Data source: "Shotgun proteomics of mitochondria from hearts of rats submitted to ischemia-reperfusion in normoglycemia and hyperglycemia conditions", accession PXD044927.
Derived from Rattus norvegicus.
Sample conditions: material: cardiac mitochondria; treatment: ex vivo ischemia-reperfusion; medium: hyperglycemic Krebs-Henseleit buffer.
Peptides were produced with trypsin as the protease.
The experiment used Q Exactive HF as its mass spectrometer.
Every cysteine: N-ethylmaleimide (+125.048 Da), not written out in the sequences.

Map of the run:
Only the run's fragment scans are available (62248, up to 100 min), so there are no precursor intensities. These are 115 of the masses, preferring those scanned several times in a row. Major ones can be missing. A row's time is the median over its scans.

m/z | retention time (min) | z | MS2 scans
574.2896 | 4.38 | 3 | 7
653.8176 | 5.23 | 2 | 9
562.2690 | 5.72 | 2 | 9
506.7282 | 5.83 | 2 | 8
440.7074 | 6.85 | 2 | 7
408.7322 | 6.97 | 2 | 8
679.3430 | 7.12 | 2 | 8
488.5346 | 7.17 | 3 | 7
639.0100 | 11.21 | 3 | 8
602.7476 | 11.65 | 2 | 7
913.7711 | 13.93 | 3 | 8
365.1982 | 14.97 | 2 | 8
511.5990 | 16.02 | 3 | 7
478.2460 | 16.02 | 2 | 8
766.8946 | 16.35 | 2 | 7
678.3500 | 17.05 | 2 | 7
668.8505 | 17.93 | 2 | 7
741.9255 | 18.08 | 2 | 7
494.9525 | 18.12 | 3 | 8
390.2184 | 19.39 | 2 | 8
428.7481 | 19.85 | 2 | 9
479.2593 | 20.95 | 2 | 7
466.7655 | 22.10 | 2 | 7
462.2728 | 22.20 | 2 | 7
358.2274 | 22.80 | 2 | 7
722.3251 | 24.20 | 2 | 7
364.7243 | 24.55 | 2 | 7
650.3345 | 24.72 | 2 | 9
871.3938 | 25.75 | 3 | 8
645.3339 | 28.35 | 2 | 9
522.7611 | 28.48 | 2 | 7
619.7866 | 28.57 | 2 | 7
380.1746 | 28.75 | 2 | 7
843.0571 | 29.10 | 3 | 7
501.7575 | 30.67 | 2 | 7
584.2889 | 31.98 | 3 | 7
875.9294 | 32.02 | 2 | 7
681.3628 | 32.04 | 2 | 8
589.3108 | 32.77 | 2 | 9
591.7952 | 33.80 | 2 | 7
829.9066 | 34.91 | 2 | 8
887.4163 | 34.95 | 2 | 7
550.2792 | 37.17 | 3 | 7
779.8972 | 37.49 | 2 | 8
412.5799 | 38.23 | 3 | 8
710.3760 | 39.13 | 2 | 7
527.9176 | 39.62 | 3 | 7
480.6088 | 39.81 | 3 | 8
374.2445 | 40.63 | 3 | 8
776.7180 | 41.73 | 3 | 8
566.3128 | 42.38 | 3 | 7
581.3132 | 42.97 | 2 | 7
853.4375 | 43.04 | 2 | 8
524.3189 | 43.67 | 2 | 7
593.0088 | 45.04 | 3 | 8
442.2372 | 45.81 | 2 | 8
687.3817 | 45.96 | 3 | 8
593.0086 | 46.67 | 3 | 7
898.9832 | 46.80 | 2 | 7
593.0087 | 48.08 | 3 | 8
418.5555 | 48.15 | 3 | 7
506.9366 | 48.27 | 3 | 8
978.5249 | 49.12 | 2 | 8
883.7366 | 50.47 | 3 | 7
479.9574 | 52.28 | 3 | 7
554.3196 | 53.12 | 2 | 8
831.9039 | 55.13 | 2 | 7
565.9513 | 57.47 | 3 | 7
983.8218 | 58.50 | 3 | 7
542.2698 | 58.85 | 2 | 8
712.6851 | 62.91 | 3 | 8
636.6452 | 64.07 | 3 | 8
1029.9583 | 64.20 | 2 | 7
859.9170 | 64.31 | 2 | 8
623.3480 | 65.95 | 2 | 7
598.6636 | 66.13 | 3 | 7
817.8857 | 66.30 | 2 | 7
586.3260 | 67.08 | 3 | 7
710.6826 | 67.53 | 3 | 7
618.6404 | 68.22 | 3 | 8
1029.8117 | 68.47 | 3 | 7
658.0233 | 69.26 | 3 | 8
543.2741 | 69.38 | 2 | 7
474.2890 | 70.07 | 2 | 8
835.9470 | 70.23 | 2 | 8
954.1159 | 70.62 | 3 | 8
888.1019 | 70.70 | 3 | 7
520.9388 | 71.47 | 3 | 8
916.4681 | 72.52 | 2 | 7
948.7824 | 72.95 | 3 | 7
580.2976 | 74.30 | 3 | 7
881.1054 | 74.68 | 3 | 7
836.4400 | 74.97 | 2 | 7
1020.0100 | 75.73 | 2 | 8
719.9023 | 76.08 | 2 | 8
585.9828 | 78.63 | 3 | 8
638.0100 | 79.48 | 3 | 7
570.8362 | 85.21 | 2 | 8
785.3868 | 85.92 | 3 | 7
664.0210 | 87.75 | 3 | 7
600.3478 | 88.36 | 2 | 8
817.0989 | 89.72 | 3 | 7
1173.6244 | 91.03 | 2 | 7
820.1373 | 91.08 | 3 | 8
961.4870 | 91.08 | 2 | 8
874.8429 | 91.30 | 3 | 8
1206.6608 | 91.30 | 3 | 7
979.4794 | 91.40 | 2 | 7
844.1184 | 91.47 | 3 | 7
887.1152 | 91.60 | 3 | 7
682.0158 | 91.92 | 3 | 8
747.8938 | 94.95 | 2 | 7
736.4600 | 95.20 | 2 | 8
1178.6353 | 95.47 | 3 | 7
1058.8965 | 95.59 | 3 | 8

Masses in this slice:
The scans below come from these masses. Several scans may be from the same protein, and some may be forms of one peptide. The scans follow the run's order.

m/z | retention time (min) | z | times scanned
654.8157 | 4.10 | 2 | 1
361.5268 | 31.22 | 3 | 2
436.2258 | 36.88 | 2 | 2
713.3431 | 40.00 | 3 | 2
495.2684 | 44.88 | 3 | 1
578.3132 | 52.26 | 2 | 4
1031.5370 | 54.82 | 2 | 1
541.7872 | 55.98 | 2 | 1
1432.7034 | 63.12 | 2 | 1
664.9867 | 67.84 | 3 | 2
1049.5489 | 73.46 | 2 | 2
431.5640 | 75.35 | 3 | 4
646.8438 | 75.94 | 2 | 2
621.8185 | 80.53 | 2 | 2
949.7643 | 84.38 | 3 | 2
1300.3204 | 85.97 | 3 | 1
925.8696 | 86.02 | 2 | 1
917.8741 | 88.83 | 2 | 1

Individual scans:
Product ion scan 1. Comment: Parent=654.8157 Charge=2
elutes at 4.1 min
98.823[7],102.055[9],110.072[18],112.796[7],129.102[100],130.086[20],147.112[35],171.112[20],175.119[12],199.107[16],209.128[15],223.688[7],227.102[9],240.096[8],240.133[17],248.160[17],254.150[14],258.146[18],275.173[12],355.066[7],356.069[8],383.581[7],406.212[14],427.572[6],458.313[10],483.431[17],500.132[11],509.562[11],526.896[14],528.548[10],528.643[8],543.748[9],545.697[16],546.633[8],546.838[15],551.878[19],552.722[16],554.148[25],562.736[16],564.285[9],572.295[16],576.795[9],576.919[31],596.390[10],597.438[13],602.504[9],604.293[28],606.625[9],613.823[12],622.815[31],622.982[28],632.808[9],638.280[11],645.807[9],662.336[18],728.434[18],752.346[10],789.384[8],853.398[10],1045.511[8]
Peptide matches:
1. TPEKTM(ox)QAMQK 0.95
2. TPEKTMQAM(ox)QK 0.05
The fragments leave the site open.
Source protein: Actinin alpha 2 (Actn2, A0A8I6ARF4)
What each peak is (first sequence):
147.112,y1
275.173,y2
406.212,y3
752.346,y6
853.398,y7
604.293,y10²⁺
199.107,b2
129.102,y1-H2O
130.086,y1-NH3
258.146,y2-NH3
572.295,y10-CH4SO²⁺
171.112,a2
645.807,p-H2O²⁺
102.055,imm. E

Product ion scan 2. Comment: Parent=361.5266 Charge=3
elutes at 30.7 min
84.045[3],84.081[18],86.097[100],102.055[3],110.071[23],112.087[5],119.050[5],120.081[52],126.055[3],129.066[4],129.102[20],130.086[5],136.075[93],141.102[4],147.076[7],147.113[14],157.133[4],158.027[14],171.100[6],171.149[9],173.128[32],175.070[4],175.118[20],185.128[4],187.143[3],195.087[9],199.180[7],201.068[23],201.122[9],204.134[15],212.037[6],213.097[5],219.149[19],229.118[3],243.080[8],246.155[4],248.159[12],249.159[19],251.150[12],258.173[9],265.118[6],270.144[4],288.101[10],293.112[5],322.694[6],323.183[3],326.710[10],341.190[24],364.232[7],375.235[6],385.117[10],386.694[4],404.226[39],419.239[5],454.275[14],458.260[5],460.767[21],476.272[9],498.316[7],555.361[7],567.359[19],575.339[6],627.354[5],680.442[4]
Peptide matches:
1. CSSILLHGK 0.99
Source protein: Sodium/potassium-transporting ATPase subunit alpha-1 (Atp1a1, P06685)
What each peak is:
147.113,y1
204.134,y2
341.190,y3
171.100,y3²⁺
454.275,y4
567.359,y5
680.442,y6
129.102,y1-H2O
130.086,y1-NH3
323.183,y3-H2O
375.235,y7-H2O²⁺
419.239,y8-NH3²⁺
385.117,b3-H2O
201.068,a1
288.101,a2
364.232,int LLH
84.081,imm. K-NH3
86.097,imm. L/I
110.071,imm. H

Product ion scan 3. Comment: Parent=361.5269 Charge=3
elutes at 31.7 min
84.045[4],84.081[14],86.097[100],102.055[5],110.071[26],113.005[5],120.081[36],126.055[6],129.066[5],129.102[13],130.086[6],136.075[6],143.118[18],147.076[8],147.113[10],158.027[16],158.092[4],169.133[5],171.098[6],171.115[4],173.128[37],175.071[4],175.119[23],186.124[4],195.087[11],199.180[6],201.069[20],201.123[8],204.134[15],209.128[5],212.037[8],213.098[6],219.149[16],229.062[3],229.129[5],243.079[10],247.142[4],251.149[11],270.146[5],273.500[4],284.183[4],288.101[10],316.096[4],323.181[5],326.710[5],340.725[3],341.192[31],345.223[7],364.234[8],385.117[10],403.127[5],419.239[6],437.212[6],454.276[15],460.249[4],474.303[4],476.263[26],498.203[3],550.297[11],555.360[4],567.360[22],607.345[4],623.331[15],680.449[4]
Same precursor as scan 2. Recurring here: that scan's y1, y2, y3, y3²⁺, y4, y5 and y6.
Peptide matches:
1. CSSILLHGK 0.99
Source protein: Sodium/potassium-transporting ATPase subunit alpha-1 (Atp1a1, P06685)
What each peak is:
147.113,y1
204.134,y2
341.192,y3
171.098,y3²⁺
454.276,y4
567.360,y5
284.183,y5²⁺
680.449,y6
340.725,y6²⁺
316.096,b2
403.127,b3
129.102,y1-H2O
130.086,y1-NH3
186.124,y2-H2O
323.181,y3-H2O
385.117,b3-H2O
498.203,b4-H2O
201.069,a1
288.101,a2
147.076,int SS-CO
173.128,int SI-CO
175.071,int SS
195.087,int HG
201.123,int SI
251.149,int LH
364.234,int LLH
84.081,imm. K-NH3
86.097,imm. L/I
110.071,imm. H

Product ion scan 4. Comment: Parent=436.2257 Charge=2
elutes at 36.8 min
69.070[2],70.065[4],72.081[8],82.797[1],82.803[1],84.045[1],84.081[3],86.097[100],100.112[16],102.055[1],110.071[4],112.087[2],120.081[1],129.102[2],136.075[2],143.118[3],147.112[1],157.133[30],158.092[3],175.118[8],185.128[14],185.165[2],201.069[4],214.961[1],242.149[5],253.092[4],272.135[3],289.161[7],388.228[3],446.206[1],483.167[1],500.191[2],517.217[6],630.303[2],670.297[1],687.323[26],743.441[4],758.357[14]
Peptide matches:
1. IAGLCNR 0.99
Source protein: Sodium/potassium-transporting ATPase subunit alpha-1 (Atp1a1, P06685) (or a close relative)
What each peak is:
175.118,y1
289.161,y2
517.217,y3
630.303,y4
687.323,y5
758.357,y6
185.128,b2
242.149,b3
158.092,y1-NH3
272.135,y2-NH3
500.191,y3-NH3
670.297,y5-NH3
157.133,a2
86.097,imm. L/I
112.087,imm. R-NH3

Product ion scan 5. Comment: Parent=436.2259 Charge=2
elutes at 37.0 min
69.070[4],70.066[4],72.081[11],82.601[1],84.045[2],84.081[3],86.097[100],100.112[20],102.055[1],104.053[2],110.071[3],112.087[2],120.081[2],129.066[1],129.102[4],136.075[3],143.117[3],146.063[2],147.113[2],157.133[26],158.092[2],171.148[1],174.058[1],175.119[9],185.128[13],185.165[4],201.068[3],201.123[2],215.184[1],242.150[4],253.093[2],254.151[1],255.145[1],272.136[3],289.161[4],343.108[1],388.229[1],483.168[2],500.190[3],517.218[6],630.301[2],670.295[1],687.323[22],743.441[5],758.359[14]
Same precursor as scan 4 and at about the same time. The peaks in common include that scan's b2, b3, y1, y2, y3, y4, y5 and y6.
Peptide matches:
1. IAGLCNR 0.99
Source protein: Sodium/potassium-transporting ATPase subunit alpha-1 (Atp1a1, P06685) (or a close relative)
What each peak is:
175.119,y1
289.161,y2
517.218,y3
630.301,y4
687.323,y5
758.359,y6
185.128,b2
242.150,b3
158.092,y1-NH3
272.136,y2-NH3
500.190,y3-NH3
670.295,y5-NH3
157.133,a2
129.066,int AG
343.108,int CN
86.097,imm. L/I
112.087,imm. R-NH3

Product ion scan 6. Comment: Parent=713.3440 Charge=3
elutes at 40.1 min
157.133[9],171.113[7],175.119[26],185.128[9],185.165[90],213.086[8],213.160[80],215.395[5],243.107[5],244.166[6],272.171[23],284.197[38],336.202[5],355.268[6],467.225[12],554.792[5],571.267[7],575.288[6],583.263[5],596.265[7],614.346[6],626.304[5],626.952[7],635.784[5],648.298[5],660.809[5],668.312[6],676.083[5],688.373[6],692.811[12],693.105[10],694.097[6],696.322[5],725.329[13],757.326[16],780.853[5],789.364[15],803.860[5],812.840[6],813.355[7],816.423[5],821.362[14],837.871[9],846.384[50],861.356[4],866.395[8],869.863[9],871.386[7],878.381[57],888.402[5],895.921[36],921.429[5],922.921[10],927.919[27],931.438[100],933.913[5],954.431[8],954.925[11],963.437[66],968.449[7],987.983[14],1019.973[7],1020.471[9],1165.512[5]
Peptide matches:
1. VLAVNQENERLM(ox)EEYER 0.99
Source protein: Actinin alpha 2 (Actn2, A0A8I6ARF4)
What each peak is:
175.119,y1
467.225,y3
596.265,y4
571.267,y8²⁺
635.784,y9²⁺
692.811,y10²⁺
757.326,y11²⁺
821.362,y12²⁺
878.381,y13²⁺
927.919,y14²⁺
963.437,y15²⁺
1019.973,y16²⁺
213.160,b2
284.197,b3
921.429,y7-CH4SO
660.809,y10-CH4SO²⁺
725.329,y11-CH4SO²⁺
789.364,y12-CH4SO²⁺
812.840,y12-NH3²⁺
846.384,y13-CH4SO²⁺
869.863,y13-NH3²⁺
895.921,y14-CH4SO²⁺
931.438,y15-CH4SO²⁺
954.431,y15-H2O²⁺
954.925,y15-NH3²⁺
987.983,y16-CH4SO²⁺
185.165,a2
157.133,int LA-CO
171.113,int AV
185.128,int LA
243.107,int NQ
1020.471,y16²⁺ M+1

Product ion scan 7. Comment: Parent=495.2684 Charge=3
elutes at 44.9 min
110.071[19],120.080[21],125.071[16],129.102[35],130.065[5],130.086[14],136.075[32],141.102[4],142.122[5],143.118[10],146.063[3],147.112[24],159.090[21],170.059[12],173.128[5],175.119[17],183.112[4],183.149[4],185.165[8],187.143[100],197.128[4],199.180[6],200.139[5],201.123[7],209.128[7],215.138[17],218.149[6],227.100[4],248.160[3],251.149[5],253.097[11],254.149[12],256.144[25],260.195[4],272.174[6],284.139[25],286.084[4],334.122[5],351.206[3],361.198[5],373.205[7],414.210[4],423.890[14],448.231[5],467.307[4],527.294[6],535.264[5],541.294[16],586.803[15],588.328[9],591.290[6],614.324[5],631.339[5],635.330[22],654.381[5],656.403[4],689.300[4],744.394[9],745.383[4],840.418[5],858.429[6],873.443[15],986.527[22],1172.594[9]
Peptide matches:
1. TIPWLENRTPEK 0.99
Source protein: Actinin alpha 2 (Actn2, A0A8I6ARF4)
What each peak is:
147.112,y1
373.205,y3
744.394,y6
873.443,y7
986.527,y8
1172.594,y9
586.803,y9²⁺
635.330,y10²⁺
423.890,y10³⁺
215.138,b2
129.102,y1-H2O
130.086,y1-NH3
197.128,b2-H2O
187.143,a2
159.090,imm. W

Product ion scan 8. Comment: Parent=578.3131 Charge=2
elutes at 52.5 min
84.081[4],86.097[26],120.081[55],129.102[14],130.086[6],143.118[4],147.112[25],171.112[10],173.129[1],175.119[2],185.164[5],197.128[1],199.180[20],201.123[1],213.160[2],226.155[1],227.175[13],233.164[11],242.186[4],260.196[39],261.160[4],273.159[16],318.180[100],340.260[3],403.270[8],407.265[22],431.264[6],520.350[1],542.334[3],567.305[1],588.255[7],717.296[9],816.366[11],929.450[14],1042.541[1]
Peptide matches:
1. LIIVEGCQR 0.99
Source protein: Sodium/potassium-transporting ATPase subunit alpha-1 (Atp1a1, P06685) (or a close relative)
What each peak is:
175.119,y1
588.255,y4
717.296,y5
816.366,y6
929.450,y7
1042.541,y8
227.175,b2
340.260,b3
199.180,a2
86.097,imm. L/I

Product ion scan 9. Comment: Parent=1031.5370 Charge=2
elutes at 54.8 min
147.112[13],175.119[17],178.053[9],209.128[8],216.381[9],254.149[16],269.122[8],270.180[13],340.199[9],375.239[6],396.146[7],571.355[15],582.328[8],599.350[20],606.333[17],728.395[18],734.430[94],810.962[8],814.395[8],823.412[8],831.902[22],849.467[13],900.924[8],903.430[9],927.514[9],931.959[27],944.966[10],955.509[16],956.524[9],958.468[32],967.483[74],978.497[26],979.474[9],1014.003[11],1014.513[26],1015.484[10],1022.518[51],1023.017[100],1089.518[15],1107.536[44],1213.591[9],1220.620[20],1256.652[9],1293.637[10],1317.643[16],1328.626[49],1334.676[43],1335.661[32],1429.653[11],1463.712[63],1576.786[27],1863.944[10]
Peptide matches:
1. KAGTQIENIEEDFRNGLK 0.99
Source protein: Actinin alpha 2 (Actn2, A0A8I6ARF4)
What each peak is:
147.112,y1
734.430,y6
849.467,y7
978.497,y8
1107.536,y9
1220.620,y10
1334.676,y11
1463.712,y12
1576.786,y13
931.959,y16²⁺
967.483,y17²⁺
599.350,b6
728.395,b7
955.509,b9
1213.591,b11
1328.626,b12
958.468,b17²⁺
1089.518,y9-H2O
1317.643,y11-NH3
340.199,b4-H2O
582.328,b6-NH3
571.355,a6
1022.518,p-H2O²⁺
1023.017,p-NH3²⁺

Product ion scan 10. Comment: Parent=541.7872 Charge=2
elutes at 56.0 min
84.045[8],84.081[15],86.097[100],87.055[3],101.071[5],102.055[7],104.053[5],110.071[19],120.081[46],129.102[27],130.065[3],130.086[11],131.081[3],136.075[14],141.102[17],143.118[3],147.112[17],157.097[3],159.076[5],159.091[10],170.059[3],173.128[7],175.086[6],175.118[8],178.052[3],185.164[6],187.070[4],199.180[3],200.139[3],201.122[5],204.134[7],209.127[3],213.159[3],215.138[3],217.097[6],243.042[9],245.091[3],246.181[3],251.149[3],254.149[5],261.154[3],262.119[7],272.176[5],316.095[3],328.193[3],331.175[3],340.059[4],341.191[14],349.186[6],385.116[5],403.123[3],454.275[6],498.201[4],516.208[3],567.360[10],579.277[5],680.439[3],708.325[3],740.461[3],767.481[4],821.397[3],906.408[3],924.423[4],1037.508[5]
The same neutral mass as scan 3, in a different charge state, but 24 min later. Shared peaks include scan 3's b2, b3, y1, y2, y3, y4, y5 and y6.
Peptide matches:
1. CSSILLHGK 0.99
Source protein: Sodium/potassium-transporting ATPase subunit alpha-1 (Atp1a1, P06685)
What each peak is:
147.112,y1
204.134,y2
341.191,y3
454.275,y4
567.360,y5
680.439,y6
767.481,y7
316.095,b2
403.123,b3
516.208,b4
129.102,y1-H2O
130.086,y1-NH3
385.116,b3-H2O
498.201,b4-H2O
173.128,int SI-CO
201.122,int SI
251.149,int LH
84.081,imm. K-NH3
86.097,imm. L/I
110.071,imm. H

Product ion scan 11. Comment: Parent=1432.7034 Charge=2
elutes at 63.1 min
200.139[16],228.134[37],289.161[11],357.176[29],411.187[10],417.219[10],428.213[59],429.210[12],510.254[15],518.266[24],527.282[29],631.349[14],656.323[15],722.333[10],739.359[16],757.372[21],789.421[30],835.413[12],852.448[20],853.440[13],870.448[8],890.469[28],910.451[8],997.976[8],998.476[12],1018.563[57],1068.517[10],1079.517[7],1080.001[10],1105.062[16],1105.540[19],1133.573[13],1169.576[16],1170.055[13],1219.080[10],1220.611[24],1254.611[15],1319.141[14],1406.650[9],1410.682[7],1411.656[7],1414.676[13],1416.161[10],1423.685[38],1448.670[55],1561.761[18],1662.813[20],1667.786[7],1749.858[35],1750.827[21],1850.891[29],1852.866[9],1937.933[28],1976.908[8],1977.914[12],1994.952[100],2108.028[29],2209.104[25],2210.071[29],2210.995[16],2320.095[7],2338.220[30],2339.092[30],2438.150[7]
Peptide matches:
1. NLEAVETLGSTSTICSDKTGTLTQNR 0.99
Source protein: Sodium/potassium-transporting ATPase subunit alpha-1 (Atp1a1, P06685) (or a close relative)
What each peak is:
289.161,y2
417.219,y3
518.266,y4
631.349,y5
789.421,y7
890.469,y8
1018.563,y9
1133.573,y10
1220.611,y11
1448.670,y12
1561.761,y13
1662.813,y14
1749.858,y15
1850.891,y16
1937.933,y17
1994.952,y18
997.976,y18²⁺
2108.028,y19
2209.104,y20
1169.576,y21²⁺
1219.080,y22²⁺
1254.611,y23²⁺
1319.141,y24²⁺
228.134,b2
357.176,b3
428.213,b4
527.282,b5
656.323,b6
757.372,b7
870.448,b8
1976.908,y18-H2O
1977.914,y18-NH3
2320.095,y21-H2O
411.187,b4-NH3
510.254,b5-NH3
739.359,b7-H2O
852.448,b8-H2O
853.440,b8-NH3
910.451,b9-NH3
200.139,a2
1423.685,p-H2O²⁺
998.476,y18²⁺ M+1

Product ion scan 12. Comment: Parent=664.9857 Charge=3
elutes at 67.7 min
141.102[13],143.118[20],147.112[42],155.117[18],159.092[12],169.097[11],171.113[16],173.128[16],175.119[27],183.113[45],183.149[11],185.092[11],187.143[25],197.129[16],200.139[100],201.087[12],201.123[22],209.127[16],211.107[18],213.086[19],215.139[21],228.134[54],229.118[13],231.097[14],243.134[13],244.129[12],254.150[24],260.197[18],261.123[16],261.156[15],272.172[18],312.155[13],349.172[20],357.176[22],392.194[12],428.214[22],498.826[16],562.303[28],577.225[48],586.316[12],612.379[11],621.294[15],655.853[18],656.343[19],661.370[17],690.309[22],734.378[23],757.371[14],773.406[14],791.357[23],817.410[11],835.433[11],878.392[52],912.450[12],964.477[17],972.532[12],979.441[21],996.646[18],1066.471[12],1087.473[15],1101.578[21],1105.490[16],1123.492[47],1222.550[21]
Against scan 11, this peptide measures about 871.46 Da lighter. The peaks in common include that scan's b2, b3, b4 and b7. Moved by the same mass: scan 11's y12 to 577.225 (y4 here), y13 to 690.309 (y5 here), y14 to 791.357 (y6 here), y15 to 878.392 (y7 here), y16 to 979.441 (y8 here).
Peptide matches:
1. NLEAVETLGSTSTICSDK 0.99
Source protein: Sodium/potassium-transporting ATPase subunit alpha-1 (Atp1a1, P06685) (or a close relative)
What each peak is:
147.112,y1
349.172,y3
577.225,y4
690.309,y5
791.357,y6
878.392,y7
979.441,y8
1066.471,y9
1123.492,y10
228.134,b2
357.176,b3
428.214,b4
757.371,b7
244.129,y2-H2O
1105.490,y10-H2O
211.107,b2-NH3
200.139,a2
143.118,int AV-CO
171.113,int AV
187.143,int TL-CO
197.129,int TL-H2O
201.087,int EA
201.123,int VE-CO
213.086,int ET-H2O
215.139,int TL
229.118,int VE
231.097,int ET
243.134,int LE

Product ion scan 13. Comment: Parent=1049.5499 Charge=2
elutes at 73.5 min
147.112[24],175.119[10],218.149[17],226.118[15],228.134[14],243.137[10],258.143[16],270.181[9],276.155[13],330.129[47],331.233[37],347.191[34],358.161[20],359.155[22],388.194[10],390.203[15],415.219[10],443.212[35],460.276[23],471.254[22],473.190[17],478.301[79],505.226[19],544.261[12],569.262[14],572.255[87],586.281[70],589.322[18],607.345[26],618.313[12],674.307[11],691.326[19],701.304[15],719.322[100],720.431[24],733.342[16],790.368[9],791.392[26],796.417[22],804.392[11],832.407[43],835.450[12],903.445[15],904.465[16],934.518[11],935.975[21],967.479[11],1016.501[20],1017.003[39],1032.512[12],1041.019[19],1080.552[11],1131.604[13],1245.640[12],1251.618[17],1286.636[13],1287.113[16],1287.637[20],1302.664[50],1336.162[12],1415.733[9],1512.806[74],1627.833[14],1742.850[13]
Peptide matches:
1. LNKDDPIGNINLAMEIAEK 0.99
Source protein: Actinin alpha 2 (Actn2, A0A8I6ARF4)
What each peak is:
147.112,y1
276.155,y2
347.191,y3
460.276,y4
589.322,y5
791.392,y7
904.465,y8
1131.604,y10
1245.640,y11
1302.664,y12
1415.733,y13
1512.806,y14
1627.833,y15
1742.850,y16
935.975,y17²⁺
228.134,b2
471.254,b4
586.281,b5
796.417,b7
967.479,b9
1080.552,b10
258.143,y2-H2O
569.262,b5-NH3
903.445,b17-NH3²⁺
1041.019,p-NH3²⁺
359.155,int KDD
443.212,int EIAE

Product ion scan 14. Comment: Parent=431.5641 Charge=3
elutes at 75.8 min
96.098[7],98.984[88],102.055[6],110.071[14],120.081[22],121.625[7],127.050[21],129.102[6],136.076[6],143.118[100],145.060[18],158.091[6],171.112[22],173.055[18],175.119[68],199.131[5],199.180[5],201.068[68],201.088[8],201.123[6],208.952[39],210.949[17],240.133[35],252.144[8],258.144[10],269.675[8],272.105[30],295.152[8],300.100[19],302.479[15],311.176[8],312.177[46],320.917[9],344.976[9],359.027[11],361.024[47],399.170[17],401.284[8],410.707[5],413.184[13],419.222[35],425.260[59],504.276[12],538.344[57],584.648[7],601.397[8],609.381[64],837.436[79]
Peptide matches:
1. DGLGLCALIHR 0.99
Source protein: Actinin alpha 2 (Actn2, A0A8I6ARF4)
What each peak is:
175.119,y1
312.177,y2
425.260,y3
538.344,y4
269.675,y4²⁺
609.381,y5
837.436,y6
419.222,y6²⁺
504.276,y8²⁺
173.055,b2
158.091,y1-NH3
295.152,y2-NH3
410.707,y6-NH3²⁺
145.060,a2
258.144,a3
143.118,int GL-CO
171.112,int GL
272.105,int CA-CO
300.100,int CA
399.170,int GLC
413.184,int LCA
110.071,imm. H

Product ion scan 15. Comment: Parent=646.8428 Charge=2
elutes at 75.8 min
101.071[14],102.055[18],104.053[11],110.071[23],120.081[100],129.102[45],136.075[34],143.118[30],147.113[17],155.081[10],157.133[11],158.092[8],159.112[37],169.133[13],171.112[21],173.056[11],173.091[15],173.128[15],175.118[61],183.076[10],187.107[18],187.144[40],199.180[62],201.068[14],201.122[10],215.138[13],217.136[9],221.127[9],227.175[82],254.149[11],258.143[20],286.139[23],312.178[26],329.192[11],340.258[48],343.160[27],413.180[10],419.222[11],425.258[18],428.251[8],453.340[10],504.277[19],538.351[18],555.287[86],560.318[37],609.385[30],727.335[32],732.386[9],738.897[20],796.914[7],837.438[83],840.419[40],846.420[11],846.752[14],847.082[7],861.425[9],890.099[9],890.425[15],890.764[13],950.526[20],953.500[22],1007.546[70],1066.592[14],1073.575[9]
Same neutral mass as scan 14, in a different charge state and at about the same time. Recurring here: scan 14's y1, y2, y3, y4, y5, y6, y6²⁺ and y8²⁺.
Peptide matches:
1. DGLGLCALIHR 0.99
Source protein: Actinin alpha 2 (Actn2, A0A8I6ARF4)
What each peak is:
175.118,y1
312.178,y2
425.258,y3
538.351,y4
609.385,y5
837.438,y6
419.222,y6²⁺
950.526,y7
1007.546,y8
504.277,y8²⁺
173.056,b2
286.139,b3
343.160,b4
158.092,y1-NH3
258.143,a3
110.071,imm. H
Probably mixed in: LLLLIGDPEGPR [z=2] - b2 227.175, y3 329.192, b3 340.258, b4 453.340, y5 555.287, y7 727.335, y8 840.419, y9 953.500, y10 1066.592

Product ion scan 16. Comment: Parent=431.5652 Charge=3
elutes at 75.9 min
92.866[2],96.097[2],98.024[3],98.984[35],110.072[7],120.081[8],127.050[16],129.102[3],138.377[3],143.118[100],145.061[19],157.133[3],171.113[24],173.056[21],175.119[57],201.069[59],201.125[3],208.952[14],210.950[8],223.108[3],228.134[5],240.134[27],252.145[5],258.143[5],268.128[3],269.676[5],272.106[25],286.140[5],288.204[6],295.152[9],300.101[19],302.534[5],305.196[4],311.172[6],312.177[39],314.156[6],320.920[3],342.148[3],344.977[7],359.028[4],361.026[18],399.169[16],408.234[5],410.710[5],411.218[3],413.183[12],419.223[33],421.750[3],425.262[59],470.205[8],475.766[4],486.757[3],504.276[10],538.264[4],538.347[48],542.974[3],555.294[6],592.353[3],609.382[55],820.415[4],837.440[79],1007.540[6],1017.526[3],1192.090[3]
Same neutral mass as scan 15, at another charge and at about the same time. The peaks in common include that scan's y2, y3, y4, y5, y6, y6²⁺, y8 and y8²⁺.
Peptide matches:
1. DGLGLCALIHR 0.99
Source protein: Actinin alpha 2 (Actn2, A0A8I6ARF4)
What each peak is:
175.119,y1
312.177,y2
425.262,y3
538.347,y4
269.676,y4²⁺
609.382,y5
305.196,y5²⁺
837.440,y6
419.223,y6²⁺
475.766,y7²⁺
1007.540,y8
504.276,y8²⁺
173.056,b2
286.140,b3
295.152,y2-NH3
408.234,y3-NH3
592.353,y5-NH3
820.415,y6-NH3
410.710,y6-NH3²⁺
268.128,b3-H2O
145.061,a2
258.143,a3
143.118,int GL-CO
171.113,int GL
228.134,int GLG
272.106,int CA-CO
300.101,int CA
314.156,int LC-CO
342.148,int LC
399.169,int GLC
413.183,int LCA
470.205,int GLCA
110.072,imm. H

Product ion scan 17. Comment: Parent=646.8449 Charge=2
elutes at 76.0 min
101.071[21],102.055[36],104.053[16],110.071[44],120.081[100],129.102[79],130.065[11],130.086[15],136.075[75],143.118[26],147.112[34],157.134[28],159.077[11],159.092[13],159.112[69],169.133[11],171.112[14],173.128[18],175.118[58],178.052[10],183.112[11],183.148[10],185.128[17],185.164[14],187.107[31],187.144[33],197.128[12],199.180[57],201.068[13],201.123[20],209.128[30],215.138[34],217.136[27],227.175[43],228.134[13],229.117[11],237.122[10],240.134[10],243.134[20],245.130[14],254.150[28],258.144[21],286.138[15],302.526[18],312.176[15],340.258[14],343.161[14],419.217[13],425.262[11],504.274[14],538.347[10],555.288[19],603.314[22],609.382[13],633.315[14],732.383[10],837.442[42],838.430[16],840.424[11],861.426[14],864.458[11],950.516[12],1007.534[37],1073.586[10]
Same neutral mass as scan 16, in a different charge state and at about the same time. Recurring here: that scan's y2, y3, y4, y5, y6, y6²⁺, y8 and y8²⁺.
Peptide matches:
1. DGLGLCALIHR 0.99
Source protein: Actinin alpha 2 (Actn2, A0A8I6ARF4)
What each peak is:
175.118,y1
312.176,y2
425.262,y3
538.347,y4
609.382,y5
837.442,y6
419.217,y6²⁺
950.516,y7
1007.534,y8
504.274,y8²⁺
286.138,b3
343.161,b4
258.144,a3
228.134,int GLG
110.071,imm. H

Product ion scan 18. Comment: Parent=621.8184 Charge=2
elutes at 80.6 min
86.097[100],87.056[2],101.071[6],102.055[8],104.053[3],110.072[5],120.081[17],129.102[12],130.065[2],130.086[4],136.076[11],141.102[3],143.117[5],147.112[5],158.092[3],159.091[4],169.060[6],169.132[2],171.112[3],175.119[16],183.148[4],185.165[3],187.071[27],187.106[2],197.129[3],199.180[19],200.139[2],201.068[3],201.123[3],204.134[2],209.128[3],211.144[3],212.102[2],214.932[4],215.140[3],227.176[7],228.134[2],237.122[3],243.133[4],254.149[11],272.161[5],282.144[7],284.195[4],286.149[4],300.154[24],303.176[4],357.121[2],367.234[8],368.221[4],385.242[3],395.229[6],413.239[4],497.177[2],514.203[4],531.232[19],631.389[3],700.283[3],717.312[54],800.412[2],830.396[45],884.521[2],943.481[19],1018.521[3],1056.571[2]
Peptide matches:
1. EGLLLWCQR 0.99
Source protein: Actinin alpha 2 (Actn2, A0A8I6ARF4) (or a close relative)
What each peak is:
175.119,y1
303.176,y2
531.232,y3
717.312,y4
830.396,y5
943.481,y6
1056.571,y7
187.071,b2
300.154,b3
413.239,b4
158.092,y1-NH3
286.149,y2-NH3
514.203,y3-NH3
700.283,y4-NH3
169.060,b2-H2O
282.144,b3-H2O
395.229,b4-H2O
102.055,a1
272.161,a3
385.242,a4
143.117,int GL-CO
171.112,int GL
199.180,int LL-CO
227.176,int LL
284.195,int GLL
357.121,int CQ
86.097,imm. L/I
101.071,imm. Q
159.091,imm. W

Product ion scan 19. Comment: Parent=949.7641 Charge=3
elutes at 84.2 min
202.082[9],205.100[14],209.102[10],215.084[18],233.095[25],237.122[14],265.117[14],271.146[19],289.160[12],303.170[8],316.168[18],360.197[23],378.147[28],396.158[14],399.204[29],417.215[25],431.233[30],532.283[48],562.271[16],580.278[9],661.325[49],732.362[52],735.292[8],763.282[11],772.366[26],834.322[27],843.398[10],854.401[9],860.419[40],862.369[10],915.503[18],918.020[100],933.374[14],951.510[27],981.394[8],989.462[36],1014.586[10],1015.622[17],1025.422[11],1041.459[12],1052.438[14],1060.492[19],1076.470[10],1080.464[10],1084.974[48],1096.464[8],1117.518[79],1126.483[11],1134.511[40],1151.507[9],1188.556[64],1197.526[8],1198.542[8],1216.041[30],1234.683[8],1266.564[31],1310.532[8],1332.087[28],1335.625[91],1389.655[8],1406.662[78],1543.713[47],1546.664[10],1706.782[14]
Peptide matches:
1. AIMTYVSCFYHAFAGAEQAETAANR 0.99
Source protein: Actinin alpha 2 (Actn2, A0A8I6ARF4)
What each peak is:
289.160,y2
360.197,y3
431.233,y4
532.283,y5
661.325,y6
732.362,y7
860.419,y8
989.462,y9
1060.492,y10
1117.518,y11
1188.556,y12
1335.625,y13
1406.662,y14
1543.713,y15
772.366,y15²⁺
1706.782,y16
1041.459,y18²⁺
1084.974,y19²⁺
1134.511,y20²⁺
1216.041,y21²⁺
1266.564,y22²⁺
1332.087,y23²⁺
316.168,b3
417.215,b4
580.278,b5
843.398,y8-NH3
399.204,b4-H2O
562.271,b5-H2O
205.100,int MT-CO
209.102,int HA
215.084,int MT-H2O
233.095,int MT
237.122,int TY-CO
265.117,int TY
378.147,int MTY-H2O
396.158,int MTY

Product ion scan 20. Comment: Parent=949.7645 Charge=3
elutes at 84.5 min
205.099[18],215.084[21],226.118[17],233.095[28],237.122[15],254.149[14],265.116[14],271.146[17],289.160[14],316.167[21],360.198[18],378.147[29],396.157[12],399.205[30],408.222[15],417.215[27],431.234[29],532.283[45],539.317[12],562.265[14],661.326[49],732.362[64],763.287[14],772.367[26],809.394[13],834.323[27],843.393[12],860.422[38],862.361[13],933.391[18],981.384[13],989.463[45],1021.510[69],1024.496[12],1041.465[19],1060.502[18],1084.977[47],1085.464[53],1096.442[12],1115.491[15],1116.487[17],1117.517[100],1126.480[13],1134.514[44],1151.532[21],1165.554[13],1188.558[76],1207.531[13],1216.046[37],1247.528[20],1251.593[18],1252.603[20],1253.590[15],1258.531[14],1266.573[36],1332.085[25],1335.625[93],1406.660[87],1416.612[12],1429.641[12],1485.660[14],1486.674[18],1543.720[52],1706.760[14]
Same precursor as scan 19 and at about the same time. Shared peaks include scan 19's y15²⁺, y16, y18²⁺, y19²⁺, y20²⁺, y21²⁺, y22²⁺ and y23²⁺.
Peptide matches:
1. AIMTYVSCFYHAFAGAEQAETAANR 0.99
Source protein: Actinin alpha 2 (Actn2, A0A8I6ARF4)
What each peak is:
289.160,y2
360.198,y3
431.234,y4
532.283,y5
661.326,y6
732.362,y7
860.422,y8
989.463,y9
1060.502,y10
1117.517,y11
1188.558,y12
1335.625,y13
1406.660,y14
1543.720,y15
772.367,y15²⁺
1706.760,y16
1041.465,y18²⁺
1084.977,y19²⁺
1134.514,y20²⁺
1216.046,y21²⁺
1266.573,y22²⁺
1332.085,y23²⁺
316.167,b3
417.215,b4
843.393,y8-NH3
1207.531,y21-NH3²⁺
399.205,b4-H2O
562.265,b5-H2O
1085.464,b19-NH3²⁺
205.099,int MT-CO
215.084,int MT-H2O
233.095,int MT
237.122,int TY-CO
265.116,int TY
378.147,int MTY-H2O
396.157,int MTY

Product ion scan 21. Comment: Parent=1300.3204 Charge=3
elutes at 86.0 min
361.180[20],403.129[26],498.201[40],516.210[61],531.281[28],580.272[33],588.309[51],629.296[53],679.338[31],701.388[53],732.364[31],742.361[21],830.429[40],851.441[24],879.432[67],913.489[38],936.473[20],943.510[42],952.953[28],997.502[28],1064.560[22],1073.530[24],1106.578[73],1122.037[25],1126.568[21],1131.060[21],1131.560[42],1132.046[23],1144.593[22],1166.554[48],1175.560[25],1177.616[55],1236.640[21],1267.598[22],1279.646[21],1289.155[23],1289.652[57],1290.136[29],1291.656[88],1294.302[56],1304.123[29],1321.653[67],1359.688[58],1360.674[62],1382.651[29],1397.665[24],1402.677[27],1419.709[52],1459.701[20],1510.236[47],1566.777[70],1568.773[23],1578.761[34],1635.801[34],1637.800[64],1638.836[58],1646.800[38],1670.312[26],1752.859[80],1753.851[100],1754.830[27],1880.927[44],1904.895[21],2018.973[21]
Peptide matches:
1. CSSILLHGKEQPLDEELKDAFQNAYLELGGLGER with an M+1 precursor 0.99
Source protein: Sodium/potassium-transporting ATPase subunit alpha-1 (Atp1a1, P06685)
What each peak is:
361.180,y3
531.281,y5
588.309,y6
701.388,y7
830.429,y8
943.510,y9
1106.578,y10
1177.616,y11
1291.656,y12
1419.709,y13
1566.777,y14
1637.800,y15
1752.859,y16
1880.927,y17
997.502,y18²⁺
1126.568,y20²⁺
1289.155,y23²⁺
1510.236,y27²⁺
1578.761,y28²⁺
403.129,b3
516.210,b4
629.296,b5
742.361,b6
879.432,b7
936.473,b8
1064.560,b9
1321.653,b11
1646.800,b14
1904.895,b16
952.953,b16²⁺
1073.530,b18²⁺
1131.060,b19²⁺
1166.554,b20²⁺
1304.123,b22²⁺
1402.677,y13-NH3
1175.560,y21-NH3²⁺
498.201,b4-H2O
1122.037,b19-H2O²⁺
851.441,a7
1294.302,p-NH3³⁺
1131.560,b19²⁺ M+1
1289.652,y23²⁺ M+1
1753.851,y16 M+1

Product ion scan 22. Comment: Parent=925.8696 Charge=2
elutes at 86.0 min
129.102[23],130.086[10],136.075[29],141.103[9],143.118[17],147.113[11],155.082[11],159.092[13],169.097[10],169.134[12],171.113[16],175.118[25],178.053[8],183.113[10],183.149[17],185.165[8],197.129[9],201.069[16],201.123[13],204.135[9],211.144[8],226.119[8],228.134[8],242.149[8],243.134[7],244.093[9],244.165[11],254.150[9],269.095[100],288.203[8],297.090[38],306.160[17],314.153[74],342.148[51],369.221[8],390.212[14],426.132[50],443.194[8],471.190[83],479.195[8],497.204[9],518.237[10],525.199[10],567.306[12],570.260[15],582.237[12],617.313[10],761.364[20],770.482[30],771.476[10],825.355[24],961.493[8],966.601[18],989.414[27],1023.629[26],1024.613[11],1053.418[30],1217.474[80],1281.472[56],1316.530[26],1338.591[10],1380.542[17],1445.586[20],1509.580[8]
Peptide matches:
1. CIEVCCGSVM(ox)EMR 0.95
Source protein: Sodium/potassium-transporting ATPase subunit alpha-1 (Atp1a1, P06685)
What each peak is:
175.118,y1
306.160,y2
582.237,y4
825.355,y7
1053.418,y8
1281.472,y9
1380.542,y10
1509.580,y11
342.148,b2
471.190,b3
570.260,b4
518.237,y4-CH4SO
761.364,y7-CH4SO
989.414,y8-CH4SO
1217.474,y9-CH4SO
1445.586,y11-CH4SO
201.069,a1
314.153,a2
443.194,a3

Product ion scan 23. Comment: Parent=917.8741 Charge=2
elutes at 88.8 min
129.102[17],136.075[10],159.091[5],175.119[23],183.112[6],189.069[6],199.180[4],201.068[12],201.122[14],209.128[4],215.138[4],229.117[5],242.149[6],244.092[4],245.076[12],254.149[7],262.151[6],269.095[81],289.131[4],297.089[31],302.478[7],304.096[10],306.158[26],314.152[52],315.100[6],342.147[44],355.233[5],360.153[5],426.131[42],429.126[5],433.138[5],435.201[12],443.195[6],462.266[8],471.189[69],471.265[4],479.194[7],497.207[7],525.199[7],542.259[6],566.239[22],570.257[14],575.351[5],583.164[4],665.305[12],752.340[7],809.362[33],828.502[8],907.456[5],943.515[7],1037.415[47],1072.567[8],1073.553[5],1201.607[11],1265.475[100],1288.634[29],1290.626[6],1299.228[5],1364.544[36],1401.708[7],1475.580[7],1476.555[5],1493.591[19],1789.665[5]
Against scan 22, the neutral mass is about 15.99 Da lighter. The peaks in common include that scan's b2, b3, b4, y1 and y2. Moved by the same mass: scan 22's y4 to 566.239, y7 to 809.362, y8 to 1037.415, y9 to 1265.475, y10 to 1364.544.
Peptide matches:
1. CIEVCCGSVMEMR 0.90
Source protein: Sodium/potassium-transporting ATPase subunit alpha-1 (Atp1a1, P06685)
What each peak is:
175.119,y1
306.158,y2
435.201,y3
566.239,y4
665.305,y5
752.340,y6
809.362,y7
1037.415,y8
1265.475,y9
1364.544,y10
1493.591,y11
342.147,b2
471.189,b3
570.257,b4
289.131,y2-NH3
1475.580,y11-H2O
1476.555,y11-NH3
201.068,a1
314.152,a2
443.195,a3
542.259,a4
201.122,int EV-CO
229.117,int EV

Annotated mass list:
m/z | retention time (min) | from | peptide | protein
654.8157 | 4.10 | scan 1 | TPEKTM(ox)QAMQK (site uncertain) | Actn2
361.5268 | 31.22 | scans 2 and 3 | CSSILLHGK | Atp1a1
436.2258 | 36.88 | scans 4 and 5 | IAGLCNR | Atp1a1 (or a close relative)
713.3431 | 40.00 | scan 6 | VLAVNQENERLM(ox)EEYER | Actn2
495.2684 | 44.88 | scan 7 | TIPWLENRTPEK | Actn2
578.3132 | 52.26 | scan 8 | LIIVEGCQR | Atp1a1 (or a close relative)
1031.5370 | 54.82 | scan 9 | KAGTQIENIEEDFRNGLK | Actn2
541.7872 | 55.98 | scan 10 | CSSILLHGK | Atp1a1
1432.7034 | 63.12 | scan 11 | NLEAVETLGSTSTICSDKTGTLTQNR | Atp1a1 (or a close relative)
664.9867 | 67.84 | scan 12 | NLEAVETLGSTSTICSDK | Atp1a1 (or a close relative)
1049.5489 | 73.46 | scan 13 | LNKDDPIGNINLAMEIAEK | Actn2
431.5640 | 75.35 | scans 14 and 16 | DGLGLCALIHR | Actn2
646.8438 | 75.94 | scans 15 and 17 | DGLGLCALIHR | Actn2
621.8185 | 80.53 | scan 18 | EGLLLWCQR | Actn2 (or a close relative)
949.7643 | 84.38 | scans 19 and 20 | AIMTYVSCFYHAFAGAEQAETAANR | Actn2
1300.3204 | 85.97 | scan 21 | CSSILLHGKEQPLDEELKDAFQNAYLELGGLGER with an M+1 precursor | Atp1a1
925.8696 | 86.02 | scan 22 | CIEVCCGSVM(ox)EMR | Atp1a1
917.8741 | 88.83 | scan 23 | CIEVCCGSVMEMR | Atp1a1

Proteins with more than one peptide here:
- Scans 1, 6, 7, 9, 13, 14, 15, 16, 17, 18, 19 and 20: 8 peptides of Actinin alpha 2 (Actn2, A0A8I6ARF4). These scans cover residues 128-145, 229-237, 256-266, 277-295, 318-342, 346-362 and 374-392 of its 968 residues. 1 of the peptides could also come from a close relative.
- Scans 2, 3, 4, 5, 8, 10, 11, 12, 21, 22 and 23: 7 peptides of Sodium/potassium-transporting ATPase subunit alpha-1 (Atp1a1, P06685). These scans cover residues 360-385, 424-430, 459-471, 518-551 and 699-707 of its 1023 residues. 4 of the peptides could also come from a close relative.